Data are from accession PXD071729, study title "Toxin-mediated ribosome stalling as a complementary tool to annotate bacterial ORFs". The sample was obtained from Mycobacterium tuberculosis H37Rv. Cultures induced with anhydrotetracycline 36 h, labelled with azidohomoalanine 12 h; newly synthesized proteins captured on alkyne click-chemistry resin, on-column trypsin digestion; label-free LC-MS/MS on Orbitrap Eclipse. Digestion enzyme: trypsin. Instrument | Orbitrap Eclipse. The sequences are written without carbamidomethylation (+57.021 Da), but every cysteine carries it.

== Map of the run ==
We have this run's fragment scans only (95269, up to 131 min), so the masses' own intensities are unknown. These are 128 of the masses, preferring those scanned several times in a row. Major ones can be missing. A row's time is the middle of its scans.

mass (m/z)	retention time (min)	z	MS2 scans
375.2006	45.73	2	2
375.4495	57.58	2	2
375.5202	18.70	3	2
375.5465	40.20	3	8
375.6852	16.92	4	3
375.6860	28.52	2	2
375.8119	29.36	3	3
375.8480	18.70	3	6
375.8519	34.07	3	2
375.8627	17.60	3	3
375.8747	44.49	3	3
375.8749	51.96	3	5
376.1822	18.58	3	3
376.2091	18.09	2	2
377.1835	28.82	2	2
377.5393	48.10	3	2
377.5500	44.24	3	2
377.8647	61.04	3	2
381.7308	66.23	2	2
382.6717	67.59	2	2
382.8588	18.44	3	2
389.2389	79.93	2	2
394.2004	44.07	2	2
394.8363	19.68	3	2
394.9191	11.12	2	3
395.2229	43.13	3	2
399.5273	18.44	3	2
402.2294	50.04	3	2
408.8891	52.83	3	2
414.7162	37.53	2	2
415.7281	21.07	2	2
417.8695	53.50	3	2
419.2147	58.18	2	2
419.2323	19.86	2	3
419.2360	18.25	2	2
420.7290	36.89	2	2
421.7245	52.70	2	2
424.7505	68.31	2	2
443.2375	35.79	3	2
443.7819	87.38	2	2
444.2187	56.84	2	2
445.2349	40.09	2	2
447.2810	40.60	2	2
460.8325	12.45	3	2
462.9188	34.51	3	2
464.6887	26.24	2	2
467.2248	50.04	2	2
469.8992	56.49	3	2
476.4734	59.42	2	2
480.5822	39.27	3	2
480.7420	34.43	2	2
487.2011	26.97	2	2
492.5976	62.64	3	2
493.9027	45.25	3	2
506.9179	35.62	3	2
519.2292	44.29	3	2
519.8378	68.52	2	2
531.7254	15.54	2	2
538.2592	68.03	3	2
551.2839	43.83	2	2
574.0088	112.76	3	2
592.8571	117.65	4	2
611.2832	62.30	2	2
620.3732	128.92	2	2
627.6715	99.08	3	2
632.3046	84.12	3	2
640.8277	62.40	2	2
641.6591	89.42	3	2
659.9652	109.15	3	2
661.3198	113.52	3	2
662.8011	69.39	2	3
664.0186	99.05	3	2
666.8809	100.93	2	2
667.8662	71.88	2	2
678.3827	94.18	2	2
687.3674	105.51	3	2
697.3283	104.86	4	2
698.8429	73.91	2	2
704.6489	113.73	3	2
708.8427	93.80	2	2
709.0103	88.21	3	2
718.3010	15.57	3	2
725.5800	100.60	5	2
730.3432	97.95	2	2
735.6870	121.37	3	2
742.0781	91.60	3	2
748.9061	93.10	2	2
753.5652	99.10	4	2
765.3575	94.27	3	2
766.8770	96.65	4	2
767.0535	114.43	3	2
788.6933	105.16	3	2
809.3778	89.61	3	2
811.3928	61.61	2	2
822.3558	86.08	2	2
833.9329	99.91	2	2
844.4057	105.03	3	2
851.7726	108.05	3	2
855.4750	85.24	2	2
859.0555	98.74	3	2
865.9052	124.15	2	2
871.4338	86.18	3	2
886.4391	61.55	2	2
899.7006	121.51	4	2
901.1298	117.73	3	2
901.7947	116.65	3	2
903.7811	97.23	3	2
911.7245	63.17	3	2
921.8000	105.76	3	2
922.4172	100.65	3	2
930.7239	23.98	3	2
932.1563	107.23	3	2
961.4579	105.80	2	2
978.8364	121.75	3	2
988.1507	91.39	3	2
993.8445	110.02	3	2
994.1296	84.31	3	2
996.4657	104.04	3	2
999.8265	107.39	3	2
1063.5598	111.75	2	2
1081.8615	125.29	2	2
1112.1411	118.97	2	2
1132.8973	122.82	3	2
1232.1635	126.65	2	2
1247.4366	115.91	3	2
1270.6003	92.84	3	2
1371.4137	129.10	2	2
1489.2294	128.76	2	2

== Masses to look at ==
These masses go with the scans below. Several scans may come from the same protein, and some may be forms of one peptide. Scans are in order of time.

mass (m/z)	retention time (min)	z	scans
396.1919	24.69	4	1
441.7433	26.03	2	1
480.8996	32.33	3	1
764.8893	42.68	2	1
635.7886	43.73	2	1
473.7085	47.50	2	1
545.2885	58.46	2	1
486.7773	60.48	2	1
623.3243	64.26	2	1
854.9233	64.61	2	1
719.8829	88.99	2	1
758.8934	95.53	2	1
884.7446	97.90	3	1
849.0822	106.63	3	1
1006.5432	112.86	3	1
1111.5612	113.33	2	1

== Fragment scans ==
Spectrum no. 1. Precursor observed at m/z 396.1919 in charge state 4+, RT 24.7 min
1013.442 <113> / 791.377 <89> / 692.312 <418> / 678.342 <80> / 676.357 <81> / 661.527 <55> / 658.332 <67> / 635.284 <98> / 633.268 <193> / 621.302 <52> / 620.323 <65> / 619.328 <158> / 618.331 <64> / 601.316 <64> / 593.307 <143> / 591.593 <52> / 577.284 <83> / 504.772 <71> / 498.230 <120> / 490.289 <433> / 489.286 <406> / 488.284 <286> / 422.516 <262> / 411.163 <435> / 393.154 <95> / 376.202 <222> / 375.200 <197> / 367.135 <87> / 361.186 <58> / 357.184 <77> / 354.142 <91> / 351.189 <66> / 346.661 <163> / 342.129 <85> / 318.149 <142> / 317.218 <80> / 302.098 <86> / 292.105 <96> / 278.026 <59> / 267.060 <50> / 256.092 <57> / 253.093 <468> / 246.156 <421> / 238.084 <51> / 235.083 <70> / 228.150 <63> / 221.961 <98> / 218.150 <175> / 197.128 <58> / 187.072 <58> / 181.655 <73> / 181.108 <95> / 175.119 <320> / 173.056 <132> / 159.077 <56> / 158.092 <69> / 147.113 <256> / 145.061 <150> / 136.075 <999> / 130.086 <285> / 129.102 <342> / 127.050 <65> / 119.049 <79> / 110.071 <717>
Matches:
1. HDTGYGHRPEDVAK - confident, 99%
Protein: Conserved protein (Rv0443, O53728)
Fragment ions: 110.071 [Imm-H]; 127.050 [b2^2]; 129.102 [y1-H2O]; 130.086 [y1-NH3]; 136.075 [Imm-Y]; 147.113 [y1]; 159.077 [internal TG]; 218.150 [y2]; 235.083 [b2-H2O]; 253.093 [b2]; 317.218 [y3]; 342.129 [internal PED]; 351.189 [internal GHR]; 354.142 [b3]; 393.154 [b4-H2O]; 411.163 [b4]; 422.516 [b11^3]; 498.230 [internal RPED]; 504.772 [y9^2]; 577.284 [y10-H2O^2]; 633.268 [b11^2]; 658.332 [y6]; 791.377 [precursor^2]

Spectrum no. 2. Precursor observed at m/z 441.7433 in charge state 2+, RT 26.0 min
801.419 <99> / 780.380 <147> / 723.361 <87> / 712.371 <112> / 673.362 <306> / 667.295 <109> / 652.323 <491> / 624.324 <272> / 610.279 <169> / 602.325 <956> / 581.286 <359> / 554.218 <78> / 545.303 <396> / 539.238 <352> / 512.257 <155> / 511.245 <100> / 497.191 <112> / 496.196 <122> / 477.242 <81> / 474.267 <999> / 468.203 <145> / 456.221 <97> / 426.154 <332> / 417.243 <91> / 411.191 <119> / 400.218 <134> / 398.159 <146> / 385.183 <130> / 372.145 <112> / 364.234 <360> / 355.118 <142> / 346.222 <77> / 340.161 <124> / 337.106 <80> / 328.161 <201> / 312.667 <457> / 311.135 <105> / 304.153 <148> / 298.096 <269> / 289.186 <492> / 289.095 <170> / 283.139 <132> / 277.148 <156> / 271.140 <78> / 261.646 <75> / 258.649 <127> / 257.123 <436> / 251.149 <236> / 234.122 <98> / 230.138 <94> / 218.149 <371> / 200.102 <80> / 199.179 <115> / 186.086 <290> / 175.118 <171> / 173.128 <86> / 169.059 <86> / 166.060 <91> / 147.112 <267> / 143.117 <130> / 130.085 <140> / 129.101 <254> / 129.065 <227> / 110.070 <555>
Matches:
1. GITVEHAR - fairly confident, 90%
Protein: Phosphate acetyltransferase (pta, P9WHP1)
Fragment ions: 110.070 [Imm-H]; 143.117 [a2]; 175.118 [y1]; 512.257 [y4]; 712.371 [y6]
Likely interfering peptide: IIHCGAAGAGQAAK/3 at m/z 442.23, with 147.112 [y1]; 218.149 [y2]; 289.186 [y3]; 364.234 [b3]; 417.243 [y4]; 474.267 [y5]; 545.303 [y6]; 581.286 [b5]; 602.325 [y7]; 652.323 [b6]; 673.362 [y8]; 723.361 [b7]; 780.380 [b8]; 801.419 [y10]

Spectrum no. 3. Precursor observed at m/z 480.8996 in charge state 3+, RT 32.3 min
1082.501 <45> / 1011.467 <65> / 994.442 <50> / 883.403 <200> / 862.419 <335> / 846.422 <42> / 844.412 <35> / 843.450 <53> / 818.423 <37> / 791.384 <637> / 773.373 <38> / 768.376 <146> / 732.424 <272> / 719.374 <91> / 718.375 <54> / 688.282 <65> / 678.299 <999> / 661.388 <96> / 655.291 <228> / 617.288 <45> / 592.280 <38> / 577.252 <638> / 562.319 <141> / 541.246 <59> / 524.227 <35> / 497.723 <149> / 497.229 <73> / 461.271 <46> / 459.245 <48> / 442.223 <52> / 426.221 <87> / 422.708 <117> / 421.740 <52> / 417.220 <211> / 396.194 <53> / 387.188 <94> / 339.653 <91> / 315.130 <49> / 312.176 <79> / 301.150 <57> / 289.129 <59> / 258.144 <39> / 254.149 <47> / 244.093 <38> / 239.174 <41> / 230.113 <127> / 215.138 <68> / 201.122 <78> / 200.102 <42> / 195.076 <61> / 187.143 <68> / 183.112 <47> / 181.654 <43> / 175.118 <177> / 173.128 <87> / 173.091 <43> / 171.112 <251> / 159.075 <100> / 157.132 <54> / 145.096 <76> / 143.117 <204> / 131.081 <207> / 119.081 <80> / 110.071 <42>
Matches:
1. SAVTAQDINDNHR - confident, 99%
Protein: Glycerol-3-phosphate dehydrogenase [NAD(P)+] 1 (gpsA1, P9WN75)
Fragment ions: 110.071 [Imm-H]; 131.081 [a2]; 159.075 [b2]; 175.118 [y1]; 258.144 [b3]; 301.150 [internal TAQ]; 312.176 [y2]; 315.130 [internal AQD]; 426.221 [y3]; 497.229 [y8-H2O^2]; 497.723 [y8-NH3^2]; 524.227 [y4-NH3]; 541.246 [y4]; 592.280 [y10^2]; 655.291 [y5]; 768.376 [y6]; 883.403 [y7]; 994.442 [y8-NH3]; 1011.467 [y8]; 1082.501 [y9]
Likely interfering peptide: VALTCGNAR/2 at m/z 481.25, with 171.112 [b2]; 417.220 [y4]; 577.252 [y5]; 678.299 [y6]; 791.384 [y7]; 862.419 [y8]

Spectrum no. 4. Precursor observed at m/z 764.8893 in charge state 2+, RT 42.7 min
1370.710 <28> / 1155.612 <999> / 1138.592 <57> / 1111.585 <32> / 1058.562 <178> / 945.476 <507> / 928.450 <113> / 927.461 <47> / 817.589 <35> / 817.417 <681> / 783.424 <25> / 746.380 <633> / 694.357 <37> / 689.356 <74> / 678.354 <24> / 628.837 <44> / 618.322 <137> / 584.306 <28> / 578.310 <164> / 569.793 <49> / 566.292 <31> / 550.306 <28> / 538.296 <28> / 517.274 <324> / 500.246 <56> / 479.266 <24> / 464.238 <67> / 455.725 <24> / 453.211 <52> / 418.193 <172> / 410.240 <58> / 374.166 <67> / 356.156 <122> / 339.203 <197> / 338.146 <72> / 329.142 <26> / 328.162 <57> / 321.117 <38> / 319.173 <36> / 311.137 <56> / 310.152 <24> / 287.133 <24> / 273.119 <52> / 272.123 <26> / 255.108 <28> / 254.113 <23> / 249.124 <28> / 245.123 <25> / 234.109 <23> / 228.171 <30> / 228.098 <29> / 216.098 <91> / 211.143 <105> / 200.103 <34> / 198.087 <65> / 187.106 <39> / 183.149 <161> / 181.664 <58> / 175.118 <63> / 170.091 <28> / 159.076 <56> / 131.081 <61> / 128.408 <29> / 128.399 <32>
Matches:
1. SAGGTPLQAGATPTGSR - confident, 99%
Protein: Nudix hydrolase domain-containing protein (Rv3672c, I6XHX8)
Fragment ions: 131.081 [a2]; 159.076 [b2]; 175.118 [y1]; 183.149 [internal PL-CO]; 198.087 [b3-H2O]; 200.103 [internal QA]; 211.143 [internal PL]; 216.098 [b3]; 245.123 [y2-NH3]; 255.108 [b4-H2O]; 273.119 [b4]; 287.133 [internal AGGT]; 319.173 [y3]; 328.162 [internal QAGA]; 339.203 [internal PLQ]; 356.156 [b5-H2O]; 374.166 [b5]; 410.240 [internal PLQA]; 453.211 [b6-H2O]; 464.238 [y10-H2O^2]; 500.246 [y5-NH3]; 517.274 [y5]; 538.296 [internal PLQAGA]; 566.292 [b7-H2O]; 569.793 [y12-NH3^2]; 578.310 [y12^2]; 584.306 [b7]; 618.322 [y6]; 628.837 [y13^2]; 689.356 [y7]; 694.357 [b8-H2O]; 746.380 [y8]; 817.417 [y9]; 927.461 [y10-H2O]; 928.450 [y10-NH3]; 945.476 [y10]; 1058.562 [y11]; 1138.592 [y12-NH3]; 1155.612 [y12]; 1370.710 [y15]

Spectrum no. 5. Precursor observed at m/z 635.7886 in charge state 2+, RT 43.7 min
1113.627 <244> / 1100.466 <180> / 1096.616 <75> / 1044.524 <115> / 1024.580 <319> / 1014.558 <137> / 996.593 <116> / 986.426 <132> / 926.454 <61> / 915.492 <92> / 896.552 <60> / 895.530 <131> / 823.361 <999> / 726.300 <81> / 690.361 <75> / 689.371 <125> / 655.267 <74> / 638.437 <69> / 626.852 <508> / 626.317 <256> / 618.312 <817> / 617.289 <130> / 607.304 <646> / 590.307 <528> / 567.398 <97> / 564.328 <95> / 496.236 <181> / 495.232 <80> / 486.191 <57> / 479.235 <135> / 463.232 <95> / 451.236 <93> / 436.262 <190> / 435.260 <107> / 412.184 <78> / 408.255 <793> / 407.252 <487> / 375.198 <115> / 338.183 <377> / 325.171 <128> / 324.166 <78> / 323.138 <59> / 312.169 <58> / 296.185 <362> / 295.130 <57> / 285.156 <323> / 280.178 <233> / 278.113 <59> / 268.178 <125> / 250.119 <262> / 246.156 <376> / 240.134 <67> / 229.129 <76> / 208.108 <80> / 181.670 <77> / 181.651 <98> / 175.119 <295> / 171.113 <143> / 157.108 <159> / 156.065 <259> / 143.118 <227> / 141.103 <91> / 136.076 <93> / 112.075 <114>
Matches:
1. AVNYPASDDYR - confident, 99%
Protein: Carboxylesterase Culp1 (cut7, P9WP43)
Fragment ions: 136.076 [Imm-Y]; 143.118 [a2]; 157.108 [y1-H2O]; 171.113 [b2]; 175.119 [y1]; 285.156 [b3]; 338.183 [y2]; 412.184 [y7^2]; 655.267 [y5]; 726.300 [y6]; 823.361 [y7]; 986.426 [y8]; 1100.466 [y9]

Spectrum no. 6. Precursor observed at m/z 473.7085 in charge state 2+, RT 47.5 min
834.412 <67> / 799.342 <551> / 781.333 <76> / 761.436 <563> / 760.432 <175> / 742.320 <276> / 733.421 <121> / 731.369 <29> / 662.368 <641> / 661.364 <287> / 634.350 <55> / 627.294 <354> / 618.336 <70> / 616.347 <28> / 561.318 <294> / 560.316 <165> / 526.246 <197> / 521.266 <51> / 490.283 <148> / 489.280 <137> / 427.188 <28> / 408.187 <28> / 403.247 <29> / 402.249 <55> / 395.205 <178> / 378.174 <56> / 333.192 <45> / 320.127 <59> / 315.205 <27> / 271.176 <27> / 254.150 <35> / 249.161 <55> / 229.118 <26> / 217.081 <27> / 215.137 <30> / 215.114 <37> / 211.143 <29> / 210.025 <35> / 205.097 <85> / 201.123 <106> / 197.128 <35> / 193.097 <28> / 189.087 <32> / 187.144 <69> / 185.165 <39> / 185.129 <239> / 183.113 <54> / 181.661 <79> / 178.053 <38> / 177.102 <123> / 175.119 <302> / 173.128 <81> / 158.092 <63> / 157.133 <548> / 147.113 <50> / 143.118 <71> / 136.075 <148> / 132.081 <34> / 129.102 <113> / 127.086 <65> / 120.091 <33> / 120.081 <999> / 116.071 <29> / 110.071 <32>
Matches:
1. FGDTMGYR - confident, 99%
Protein: Uncharacterized protein Rv0048c (Rv0048c, P9WM87) (or a close relative)
Fragment ions: 120.081 [Imm-F]; 136.075 [Imm-Y]; 158.092 [y1-NH3]; 175.119 [y1]; 177.102 [a2]; 189.087 [internal DT-CO]; 205.097 [b2]; 217.081 [internal DT]; 320.127 [b3]; 378.174 [y3-NH3]; 395.205 [y3]; 526.246 [y4]; 627.294 [y5]; 742.320 [y6]; 781.333 [y7-H2O]; 799.342 [y7]
Likely interfering peptide: ISEGAAMIR/2 at m/z 474.25, with 201.123 [b2]; 490.283 [y4]; 561.318 [y5]; 618.336 [y6]; 834.412 [y8]

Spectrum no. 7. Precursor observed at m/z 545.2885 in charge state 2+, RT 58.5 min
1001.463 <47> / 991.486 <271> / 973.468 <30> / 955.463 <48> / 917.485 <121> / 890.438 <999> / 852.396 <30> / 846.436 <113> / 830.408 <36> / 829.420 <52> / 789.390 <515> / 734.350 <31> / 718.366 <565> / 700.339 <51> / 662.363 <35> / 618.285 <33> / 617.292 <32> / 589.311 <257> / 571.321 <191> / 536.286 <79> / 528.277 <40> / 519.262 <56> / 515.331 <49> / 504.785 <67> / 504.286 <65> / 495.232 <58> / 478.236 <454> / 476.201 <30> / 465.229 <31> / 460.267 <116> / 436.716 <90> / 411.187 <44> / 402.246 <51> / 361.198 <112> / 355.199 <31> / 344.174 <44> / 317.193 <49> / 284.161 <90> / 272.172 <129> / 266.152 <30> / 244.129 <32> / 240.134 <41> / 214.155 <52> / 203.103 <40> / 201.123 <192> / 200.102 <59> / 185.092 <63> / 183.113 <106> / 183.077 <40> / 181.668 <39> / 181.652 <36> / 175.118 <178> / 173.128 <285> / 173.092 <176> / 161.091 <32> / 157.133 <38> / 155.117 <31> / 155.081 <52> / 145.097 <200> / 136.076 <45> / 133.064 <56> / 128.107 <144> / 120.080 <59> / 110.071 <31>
Matches:
1. TAAQFGIEPR - confident, 99%
Protein: Phosphate acetyltransferase (pta, P9WHP1)
Fragment ions: 120.080 [Imm-F]; 145.097 [a2]; 155.081 [b2-H2O]; 173.092 [b2]; 175.118 [y1]; 244.129 [b3]; 272.172 [y2]; 519.262 [b5]; 536.286 [precursor-H2O^2]; 571.321 [y5]; 829.420 [y7-NH3]; 917.485 [y8]
Likely interfering peptide: VTTAEEVWR/2 at m/z 545.78, with 201.123 [b2]; 361.198 [y2]; 460.267 [y3]; 589.311 [y4]; 789.390 [y6]; 890.438 [y7]; 991.486 [y8]

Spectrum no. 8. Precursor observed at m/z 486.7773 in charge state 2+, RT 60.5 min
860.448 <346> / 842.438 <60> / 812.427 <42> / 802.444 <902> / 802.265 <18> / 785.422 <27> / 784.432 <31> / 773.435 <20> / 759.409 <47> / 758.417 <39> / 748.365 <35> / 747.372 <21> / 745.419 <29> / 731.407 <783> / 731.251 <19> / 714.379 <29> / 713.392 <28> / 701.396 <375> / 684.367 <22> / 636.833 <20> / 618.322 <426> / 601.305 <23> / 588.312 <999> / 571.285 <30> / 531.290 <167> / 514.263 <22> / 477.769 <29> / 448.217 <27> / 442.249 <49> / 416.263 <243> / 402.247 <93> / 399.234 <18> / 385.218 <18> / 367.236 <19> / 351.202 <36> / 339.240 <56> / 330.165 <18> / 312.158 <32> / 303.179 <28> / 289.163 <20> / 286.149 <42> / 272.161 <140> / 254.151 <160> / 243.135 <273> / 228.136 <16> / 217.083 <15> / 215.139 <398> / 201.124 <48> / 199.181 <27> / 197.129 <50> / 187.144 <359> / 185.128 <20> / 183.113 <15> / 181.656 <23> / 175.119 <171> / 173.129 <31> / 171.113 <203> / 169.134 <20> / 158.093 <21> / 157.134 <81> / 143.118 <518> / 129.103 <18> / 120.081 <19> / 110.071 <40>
Matches:
1. AVTLGDLQR - confident, 99%
Protein: Uncharacterized protein Rv0048c (Rv0048c, P9WM87) (or a close relative)
Fragment ions: 143.118 [a2]; 158.093 [y1-NH3]; 171.113 [b2]; 173.129 [internal VT-CO]; 175.119 [y1]; 183.113 [internal VT-H2O]; 187.144 [internal TL-CO]; 197.129 [internal TL-H2O]; 201.124 [internal VT]; 215.139 [internal TL]; 254.151 [b3-H2O]; 272.161 [b3]; 286.149 [y2-NH3]; 303.179 [y2]; 351.202 [y6^2]; 367.236 [b4-H2O]; 399.234 [y3-NH3]; 416.263 [y3]; 477.769 [precursor-H2O^2]; 514.263 [y4-NH3]; 531.290 [y4]; 571.285 [y5-NH3]; 588.312 [y5]; 684.367 [y6-NH3]; 701.396 [y6]; 784.432 [y7-H2O]; 785.422 [y7-NH3]; 802.444 [y7]
Likely interfering peptide: IEISELNR/2 at m/z 487.27, with 243.135 [b2]; 289.163 [y2]; 402.247 [y3]; 618.322 [y5]; 731.407 [y6]; 860.448 [y7]

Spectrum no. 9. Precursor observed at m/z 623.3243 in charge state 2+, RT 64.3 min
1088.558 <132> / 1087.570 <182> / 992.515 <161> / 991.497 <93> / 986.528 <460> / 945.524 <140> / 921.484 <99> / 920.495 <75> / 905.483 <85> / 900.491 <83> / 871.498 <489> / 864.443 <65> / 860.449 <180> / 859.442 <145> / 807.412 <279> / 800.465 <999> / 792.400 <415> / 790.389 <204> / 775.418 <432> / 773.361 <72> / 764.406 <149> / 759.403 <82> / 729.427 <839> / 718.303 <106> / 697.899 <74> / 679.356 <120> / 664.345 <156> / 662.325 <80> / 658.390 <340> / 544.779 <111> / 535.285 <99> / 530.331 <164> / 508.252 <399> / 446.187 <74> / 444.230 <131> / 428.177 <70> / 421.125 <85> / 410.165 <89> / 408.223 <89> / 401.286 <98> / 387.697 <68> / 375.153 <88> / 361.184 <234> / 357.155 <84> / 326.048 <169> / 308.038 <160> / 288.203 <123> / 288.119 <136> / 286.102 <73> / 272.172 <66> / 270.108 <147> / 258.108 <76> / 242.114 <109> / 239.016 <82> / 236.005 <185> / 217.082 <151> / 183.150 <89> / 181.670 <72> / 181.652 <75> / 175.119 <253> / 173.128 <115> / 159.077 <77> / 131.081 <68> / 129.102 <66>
Matches:
1. ASTDAAAQELLR - confident, 99%
Protein: Conserved protein (Rv0443, O53728)
Fragment ions: 131.081 [a2]; 159.077 [b2]; 175.119 [y1]; 217.082 [internal TD]; 242.114 [b3-H2O]; 258.108 [internal QE]; 270.108 [internal TDA-H2O]; 288.119 [internal TDA]; 288.203 [y2]; 375.153 [b4]; 401.286 [y3]; 428.177 [b5-H2O]; 446.187 [b5]; 530.331 [y4]; 535.285 [y10-H2O^2]; 658.390 [y5]; 729.427 [y6]; 800.465 [y7]; 871.498 [y8]; 986.528 [y9]; 1087.570 [y10]

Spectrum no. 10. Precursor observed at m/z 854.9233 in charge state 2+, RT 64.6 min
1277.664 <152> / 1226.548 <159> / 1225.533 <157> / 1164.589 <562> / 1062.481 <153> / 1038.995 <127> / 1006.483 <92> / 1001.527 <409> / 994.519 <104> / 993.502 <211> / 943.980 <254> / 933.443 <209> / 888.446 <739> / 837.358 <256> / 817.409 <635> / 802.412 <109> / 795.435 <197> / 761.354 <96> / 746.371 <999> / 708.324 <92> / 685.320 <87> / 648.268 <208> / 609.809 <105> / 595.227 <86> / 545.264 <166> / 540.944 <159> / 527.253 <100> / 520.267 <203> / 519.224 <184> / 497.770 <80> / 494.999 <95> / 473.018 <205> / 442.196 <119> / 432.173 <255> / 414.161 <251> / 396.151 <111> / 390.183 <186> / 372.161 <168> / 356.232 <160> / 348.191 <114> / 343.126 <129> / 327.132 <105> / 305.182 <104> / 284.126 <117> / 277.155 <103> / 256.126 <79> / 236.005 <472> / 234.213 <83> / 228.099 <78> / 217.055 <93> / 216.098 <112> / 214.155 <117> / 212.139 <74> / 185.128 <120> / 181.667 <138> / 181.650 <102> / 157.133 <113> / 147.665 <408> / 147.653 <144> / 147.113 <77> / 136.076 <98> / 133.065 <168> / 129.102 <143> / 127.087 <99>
Matches:
1. ADSSAIYLAAPESQTGK - confident, 99%
Protein: Phosphate acetyltransferase (pta, P9WHP1)
Fragment ions: 129.102 [y1-H2O]; 136.076 [Imm-Y]; 147.113 [y1]; 157.133 [internal AI-CO]; 185.128 [internal AI]; 216.098 [internal SQ]; 277.155 [internal IY]; 305.182 [y3]; 343.126 [b4-H2O]; 348.191 [internal AIY]; 414.161 [b5-H2O]; 432.173 [b5]; 442.196 [internal PESQ]; 520.267 [y5]; 527.253 [b6-H2O]; 545.264 [b6]; 708.324 [b7]; 746.371 [y7]; 817.409 [y8]; 888.446 [y9]; 1001.527 [y10]; 1164.589 [y11]; 1277.664 [y12]

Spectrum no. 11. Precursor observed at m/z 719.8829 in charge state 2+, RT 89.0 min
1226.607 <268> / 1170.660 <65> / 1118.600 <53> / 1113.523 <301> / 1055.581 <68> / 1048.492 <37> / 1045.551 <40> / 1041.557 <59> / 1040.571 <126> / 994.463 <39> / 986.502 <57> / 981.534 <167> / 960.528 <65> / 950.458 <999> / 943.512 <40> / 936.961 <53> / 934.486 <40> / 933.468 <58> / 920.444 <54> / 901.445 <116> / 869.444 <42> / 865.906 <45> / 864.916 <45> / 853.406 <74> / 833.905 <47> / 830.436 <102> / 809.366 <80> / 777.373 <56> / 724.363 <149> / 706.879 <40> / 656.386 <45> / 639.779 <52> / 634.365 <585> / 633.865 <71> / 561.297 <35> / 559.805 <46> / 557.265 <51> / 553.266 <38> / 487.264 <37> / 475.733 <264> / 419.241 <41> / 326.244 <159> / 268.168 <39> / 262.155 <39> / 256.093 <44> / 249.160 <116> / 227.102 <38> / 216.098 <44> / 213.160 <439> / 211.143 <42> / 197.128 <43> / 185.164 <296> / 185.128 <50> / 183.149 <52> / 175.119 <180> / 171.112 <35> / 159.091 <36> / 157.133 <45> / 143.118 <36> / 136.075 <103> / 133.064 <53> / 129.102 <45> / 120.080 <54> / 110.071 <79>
Matches:
1. LVIYPEYASLDR - confident, 99%
Protein: Uncharacterized protein Rv0048c (Rv0048c, P9WM87) (or a close relative)
Fragment ions: 136.075 [Imm-Y]; 175.119 [y1]; 185.164 [a2]; 213.160 [b2]; 227.102 [internal PE]; 326.244 [b3]; 475.733 [y8^2]; 557.265 [y9^2]; 561.297 [y5]; 724.363 [y6]; 853.406 [y7]; 950.458 [y8]; 1113.523 [y9]; 1226.607 [y10]

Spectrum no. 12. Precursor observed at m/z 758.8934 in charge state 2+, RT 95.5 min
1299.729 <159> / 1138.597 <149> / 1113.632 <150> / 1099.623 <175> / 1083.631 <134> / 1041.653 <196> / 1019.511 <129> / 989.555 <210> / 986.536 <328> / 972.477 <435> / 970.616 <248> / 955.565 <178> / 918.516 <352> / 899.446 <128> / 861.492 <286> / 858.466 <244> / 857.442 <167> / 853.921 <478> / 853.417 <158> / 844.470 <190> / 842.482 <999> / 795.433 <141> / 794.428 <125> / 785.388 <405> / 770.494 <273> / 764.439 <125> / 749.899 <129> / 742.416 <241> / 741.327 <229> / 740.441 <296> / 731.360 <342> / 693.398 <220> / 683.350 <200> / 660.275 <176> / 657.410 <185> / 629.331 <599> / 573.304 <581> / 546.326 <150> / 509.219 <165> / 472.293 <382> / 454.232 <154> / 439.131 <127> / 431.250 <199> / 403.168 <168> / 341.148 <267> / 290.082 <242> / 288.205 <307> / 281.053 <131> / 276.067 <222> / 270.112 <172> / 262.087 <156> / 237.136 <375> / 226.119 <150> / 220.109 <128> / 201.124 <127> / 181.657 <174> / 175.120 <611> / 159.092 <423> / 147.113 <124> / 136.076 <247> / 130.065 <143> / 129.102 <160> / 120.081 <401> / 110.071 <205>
Matches:
1. CELSAIPAVTDALR picked at isotope +1 - tentative, 40%
Protein: Phosphate acetyltransferase (pta, P9WHP1), if the peptide is right
Fragment ions: 175.120 [y1]; 262.087 [a2]; 288.205 [y2]; 290.082 [b2]; 403.168 [b3]; 842.482 [y8]; 955.565 [y9]; 1113.632 [y11]

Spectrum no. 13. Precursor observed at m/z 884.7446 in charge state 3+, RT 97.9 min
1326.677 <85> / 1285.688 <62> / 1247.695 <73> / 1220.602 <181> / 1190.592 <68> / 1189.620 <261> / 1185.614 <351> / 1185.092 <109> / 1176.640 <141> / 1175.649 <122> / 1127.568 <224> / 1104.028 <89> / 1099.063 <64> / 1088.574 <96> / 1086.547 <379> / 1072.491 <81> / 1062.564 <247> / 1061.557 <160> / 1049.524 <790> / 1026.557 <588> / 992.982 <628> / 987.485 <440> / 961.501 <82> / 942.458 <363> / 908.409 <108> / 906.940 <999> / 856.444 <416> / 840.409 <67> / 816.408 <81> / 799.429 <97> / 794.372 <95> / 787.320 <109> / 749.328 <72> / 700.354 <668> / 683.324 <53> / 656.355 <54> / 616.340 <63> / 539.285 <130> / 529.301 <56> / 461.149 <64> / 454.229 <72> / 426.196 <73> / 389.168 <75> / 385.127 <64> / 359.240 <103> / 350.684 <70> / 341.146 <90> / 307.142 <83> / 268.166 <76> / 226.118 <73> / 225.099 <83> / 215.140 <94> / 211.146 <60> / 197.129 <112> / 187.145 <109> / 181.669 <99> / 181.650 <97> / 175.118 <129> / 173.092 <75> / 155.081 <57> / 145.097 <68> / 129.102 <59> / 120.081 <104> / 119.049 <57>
Matches:
1. ATTDFTEAANCADVVVMGVPSHGFR - fairly confident, 90%
Protein: Glycerol-3-phosphate dehydrogenase [NAD(P)+] 1 (gpsA1, P9WN75)
Fragment ions: 120.081 [Imm-F]; 145.097 [a2]; 155.081 [b2-H2O]; 173.092 [b2]; 175.118 [y1]; 350.684 [y6^2]; 389.168 [b4]; 461.149 [internal NCAD]; 683.324 [y6-NH3]; 700.354 [y6]; 799.429 [y7]; 856.444 [y8]; 908.409 [b9]; 987.485 [y9]; 1086.547 [y10]; 1185.614 [y11]
Likely interfering peptide: LTADGVLTAPQCTHYPLAEAADAIR/3 at m/z 885.45, with 215.140 [b2]; 359.240 [y3]; 616.340 [y6]; 1026.557 [y10]; 1189.620 [y11]; 1326.677 [y12]

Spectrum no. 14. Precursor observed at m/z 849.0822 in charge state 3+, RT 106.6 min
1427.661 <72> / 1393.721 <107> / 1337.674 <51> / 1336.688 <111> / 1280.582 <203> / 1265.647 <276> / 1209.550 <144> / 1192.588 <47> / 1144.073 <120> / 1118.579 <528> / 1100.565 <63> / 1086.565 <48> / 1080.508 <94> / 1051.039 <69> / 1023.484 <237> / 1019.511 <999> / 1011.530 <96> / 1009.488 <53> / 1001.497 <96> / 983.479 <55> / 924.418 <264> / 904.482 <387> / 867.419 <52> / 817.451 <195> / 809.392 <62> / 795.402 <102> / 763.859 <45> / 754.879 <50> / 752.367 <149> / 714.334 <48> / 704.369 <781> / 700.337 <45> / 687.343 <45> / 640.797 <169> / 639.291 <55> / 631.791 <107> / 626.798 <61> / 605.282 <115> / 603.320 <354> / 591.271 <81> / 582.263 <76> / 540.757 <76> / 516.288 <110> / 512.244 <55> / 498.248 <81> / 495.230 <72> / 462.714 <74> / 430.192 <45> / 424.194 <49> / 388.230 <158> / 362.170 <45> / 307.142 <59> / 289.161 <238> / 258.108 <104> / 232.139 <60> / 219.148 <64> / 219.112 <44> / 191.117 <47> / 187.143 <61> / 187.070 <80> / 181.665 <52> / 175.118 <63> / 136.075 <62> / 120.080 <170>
Matches:
1. GTHQASGLGDVGEAFVDSLTSQVGGR - confident, 99%
Protein: Carboxylesterase Culp1 (cut7, P9WP43)
Fragment ions: 120.080 [Imm-F]; 175.118 [y1]; 187.070 [internal GE]; 191.117 [internal AF-CO]; 219.112 [internal AF]; 232.139 [y2]; 258.108 [internal GEA]; 289.161 [y3]; 362.170 [internal FVD]; 388.230 [y4]; 424.194 [b4]; 462.714 [b10^2]; 495.230 [b5]; 512.244 [b11^2]; 516.288 [y5]; 540.757 [b12^2]; 582.263 [b6]; 603.320 [y6]; 605.282 [b13^2]; 631.791 [b14-H2O^2]; 639.291 [b7]; 640.797 [b14^2]; 687.343 [y7-NH3]; 704.369 [y7]; 714.334 [b15^2]; 752.367 [b8]; 763.859 [b16^2]; 809.392 [b9]; 817.451 [y8]; 904.482 [y9]; 924.418 [b10]; 1001.497 [y10-H2O]; 1019.511 [y10]; 1023.484 [b11]; 1080.508 [b12]; 1100.565 [y11-H2O]; 1118.579 [y11]; 1209.550 [b13]; 1265.647 [y12]; 1280.582 [b14]; 1336.688 [y13]; 1427.661 [b15]

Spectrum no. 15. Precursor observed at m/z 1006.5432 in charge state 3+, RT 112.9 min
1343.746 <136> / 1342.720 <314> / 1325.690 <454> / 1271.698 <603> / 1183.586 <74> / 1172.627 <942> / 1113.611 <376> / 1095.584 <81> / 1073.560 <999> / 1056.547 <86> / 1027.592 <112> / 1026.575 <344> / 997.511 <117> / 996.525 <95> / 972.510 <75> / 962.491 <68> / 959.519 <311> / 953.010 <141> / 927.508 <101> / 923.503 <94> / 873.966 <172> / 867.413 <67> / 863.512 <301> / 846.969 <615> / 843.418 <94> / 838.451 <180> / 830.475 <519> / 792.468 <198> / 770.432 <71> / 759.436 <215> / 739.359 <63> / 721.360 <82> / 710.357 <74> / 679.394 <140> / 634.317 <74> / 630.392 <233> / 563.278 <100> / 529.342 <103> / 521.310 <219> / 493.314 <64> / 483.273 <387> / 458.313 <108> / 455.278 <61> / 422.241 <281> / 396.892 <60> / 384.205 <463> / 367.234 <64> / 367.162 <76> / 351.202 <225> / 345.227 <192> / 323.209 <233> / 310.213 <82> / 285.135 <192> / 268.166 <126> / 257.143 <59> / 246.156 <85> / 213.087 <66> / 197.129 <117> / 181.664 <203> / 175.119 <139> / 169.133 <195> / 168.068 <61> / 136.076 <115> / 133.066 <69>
Matches:
1. FHVVPVLAYSPDPGPVAVVNEAETAIVAR - confident, 99%
Protein: Nudix hydrolase domain-containing protein (Rv3672c, I6XHX8)
Fragment ions: 136.076 [Imm-Y]; 169.133 [internal VP-CO]; 175.119 [y1]; 197.129 [internal VP]; 213.087 [internal PD]; 246.156 [y2]; 257.143 [a2]; 268.166 [internal PVA]; 285.135 [b2]; 310.213 [internal PVL]; 345.227 [y3]; 351.202 [internal PGPV]; 367.162 [internal PDPG]; 367.234 [internal PVAV]; 384.205 [b3]; 422.241 [internal PGPVA]; 455.278 [a4]; 458.313 [y4]; 483.273 [b4]; 521.310 [internal PGPVAV]; 529.342 [y5]; 630.392 [y6]; 679.394 [b6]; 759.436 [y7]; 830.475 [y8]; 838.451 [b16^2]; 846.969 [y17^2]; 863.512 [b8]; 873.966 [b17^2]; 923.503 [b18^2]; 953.010 [y19^2]; 959.519 [y9]; 996.525 [y20^2]; 1026.575 [b9]; 1073.560 [y10]; 1113.611 [b10]; 1172.627 [y11]; 1271.698 [y12]; 1325.690 [b12]

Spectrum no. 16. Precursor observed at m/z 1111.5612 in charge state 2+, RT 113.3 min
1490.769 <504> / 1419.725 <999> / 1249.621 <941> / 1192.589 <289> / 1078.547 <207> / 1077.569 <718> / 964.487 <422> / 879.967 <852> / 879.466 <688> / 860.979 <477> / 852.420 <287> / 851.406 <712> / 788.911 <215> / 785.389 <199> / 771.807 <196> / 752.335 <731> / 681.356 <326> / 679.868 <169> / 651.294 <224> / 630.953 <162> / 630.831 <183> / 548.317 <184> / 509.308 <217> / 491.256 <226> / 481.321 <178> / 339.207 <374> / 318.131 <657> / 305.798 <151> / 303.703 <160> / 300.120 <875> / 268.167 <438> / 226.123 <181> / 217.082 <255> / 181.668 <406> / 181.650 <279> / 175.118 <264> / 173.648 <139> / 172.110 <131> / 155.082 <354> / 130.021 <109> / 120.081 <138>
Matches:
1. SETFPGLAGLGDLIVTCTSQR - confident, 99%
Protein: Glycerol-3-phosphate dehydrogenase [NAD(P)+] 1 (gpsA1, P9WN75)
Fragment ions: 120.081 [Imm-F]; 155.082 [internal PG]; 175.118 [y1]; 217.082 [b2]; 268.167 [internal PGL]; 300.120 [b3-H2O]; 318.131 [b3]; 491.256 [y4]; 509.308 [internal PGLAGL]; 651.294 [y5]; 752.335 [y6]; 785.389 [b8-H2O]; 851.406 [y7]; 879.466 [y17^2]; 879.967 [y17^2 13C]; 964.487 [y8]; 1077.569 [y9]; 1192.589 [y10]; 1249.621 [y11]; 1419.725 [y13]; 1490.769 [y14]

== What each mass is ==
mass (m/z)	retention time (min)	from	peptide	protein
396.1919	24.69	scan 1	HDTGYGHRPEDVAK	Conserved protein (O53728)
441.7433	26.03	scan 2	GITVEHAR	pta
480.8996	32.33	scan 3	SAVTAQDINDNHR	gpsA1
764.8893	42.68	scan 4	SAGGTPLQAGATPTGSR	Nudix hydrolase domain-containing protein (I6XHX8)
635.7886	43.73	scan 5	AVNYPASDDYR	cut7
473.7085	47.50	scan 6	FGDTMGYR	Rv0048c (or a close relative)
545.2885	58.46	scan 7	TAAQFGIEPR	pta
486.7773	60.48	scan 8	AVTLGDLQR	Rv0048c (or a close relative)
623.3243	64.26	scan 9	ASTDAAAQELLR	Conserved protein (O53728)
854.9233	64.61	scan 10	ADSSAIYLAAPESQTGK	pta
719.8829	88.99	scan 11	LVIYPEYASLDR	Rv0048c (or a close relative)
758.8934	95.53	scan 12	CELSAIPAVTDALR picked at isotope +1 (only a guess)	pta, if the peptide is right
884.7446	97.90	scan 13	ATTDFTEAANCADVVVMGVPSHGFR	gpsA1
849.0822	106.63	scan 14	GTHQASGLGDVGEAFVDSLTSQVGGR	cut7
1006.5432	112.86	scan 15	FHVVPVLAYSPDPGPVAVVNEAETAIVAR	Nudix hydrolase domain-containing protein (I6XHX8)
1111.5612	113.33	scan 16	SETFPGLAGLGDLIVTCTSQR	gpsA1

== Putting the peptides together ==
- Scans 1 and 9: 2 peptides of Conserved protein (Rv0443, O53728). These scans cover residues 2-13 and 87-100 of its 171 residues.
- Scans 2, 7 and 10: 3 peptides of Phosphate acetyltransferase (pta, P9WHP1). These scans cover residues 2-18, 455-462 and 551-560 of its 690 residues. Scan 12 may belong here too.
- Scans 3, 13 and 16: 3 peptides of Glycerol-3-phosphate dehydrogenase [NAD(P)+] 1 (gpsA1, P9WN75). These scans cover residues 38-50, 67-91 and 237-257 of its 341 residues.
- Scans 4 and 15: 2 peptides of Nudix hydrolase domain-containing protein (Rv3672c, I6XHX8). These scans cover residues 2-18 and 166-194 of its 273 residues.
- Scans 5 and 14: 2 peptides of Carboxylesterase Culp1 (cut7, P9WP43). These scans cover residues 45-70 and 76-86 of its 217 residues.
- Scans 6, 8 and 11: 3 peptides of Uncharacterized protein Rv0048c (Rv0048c, P9WM87). These scans cover residues 55-63 and 159-178 of its 289 residues. Each could also come from a close relative.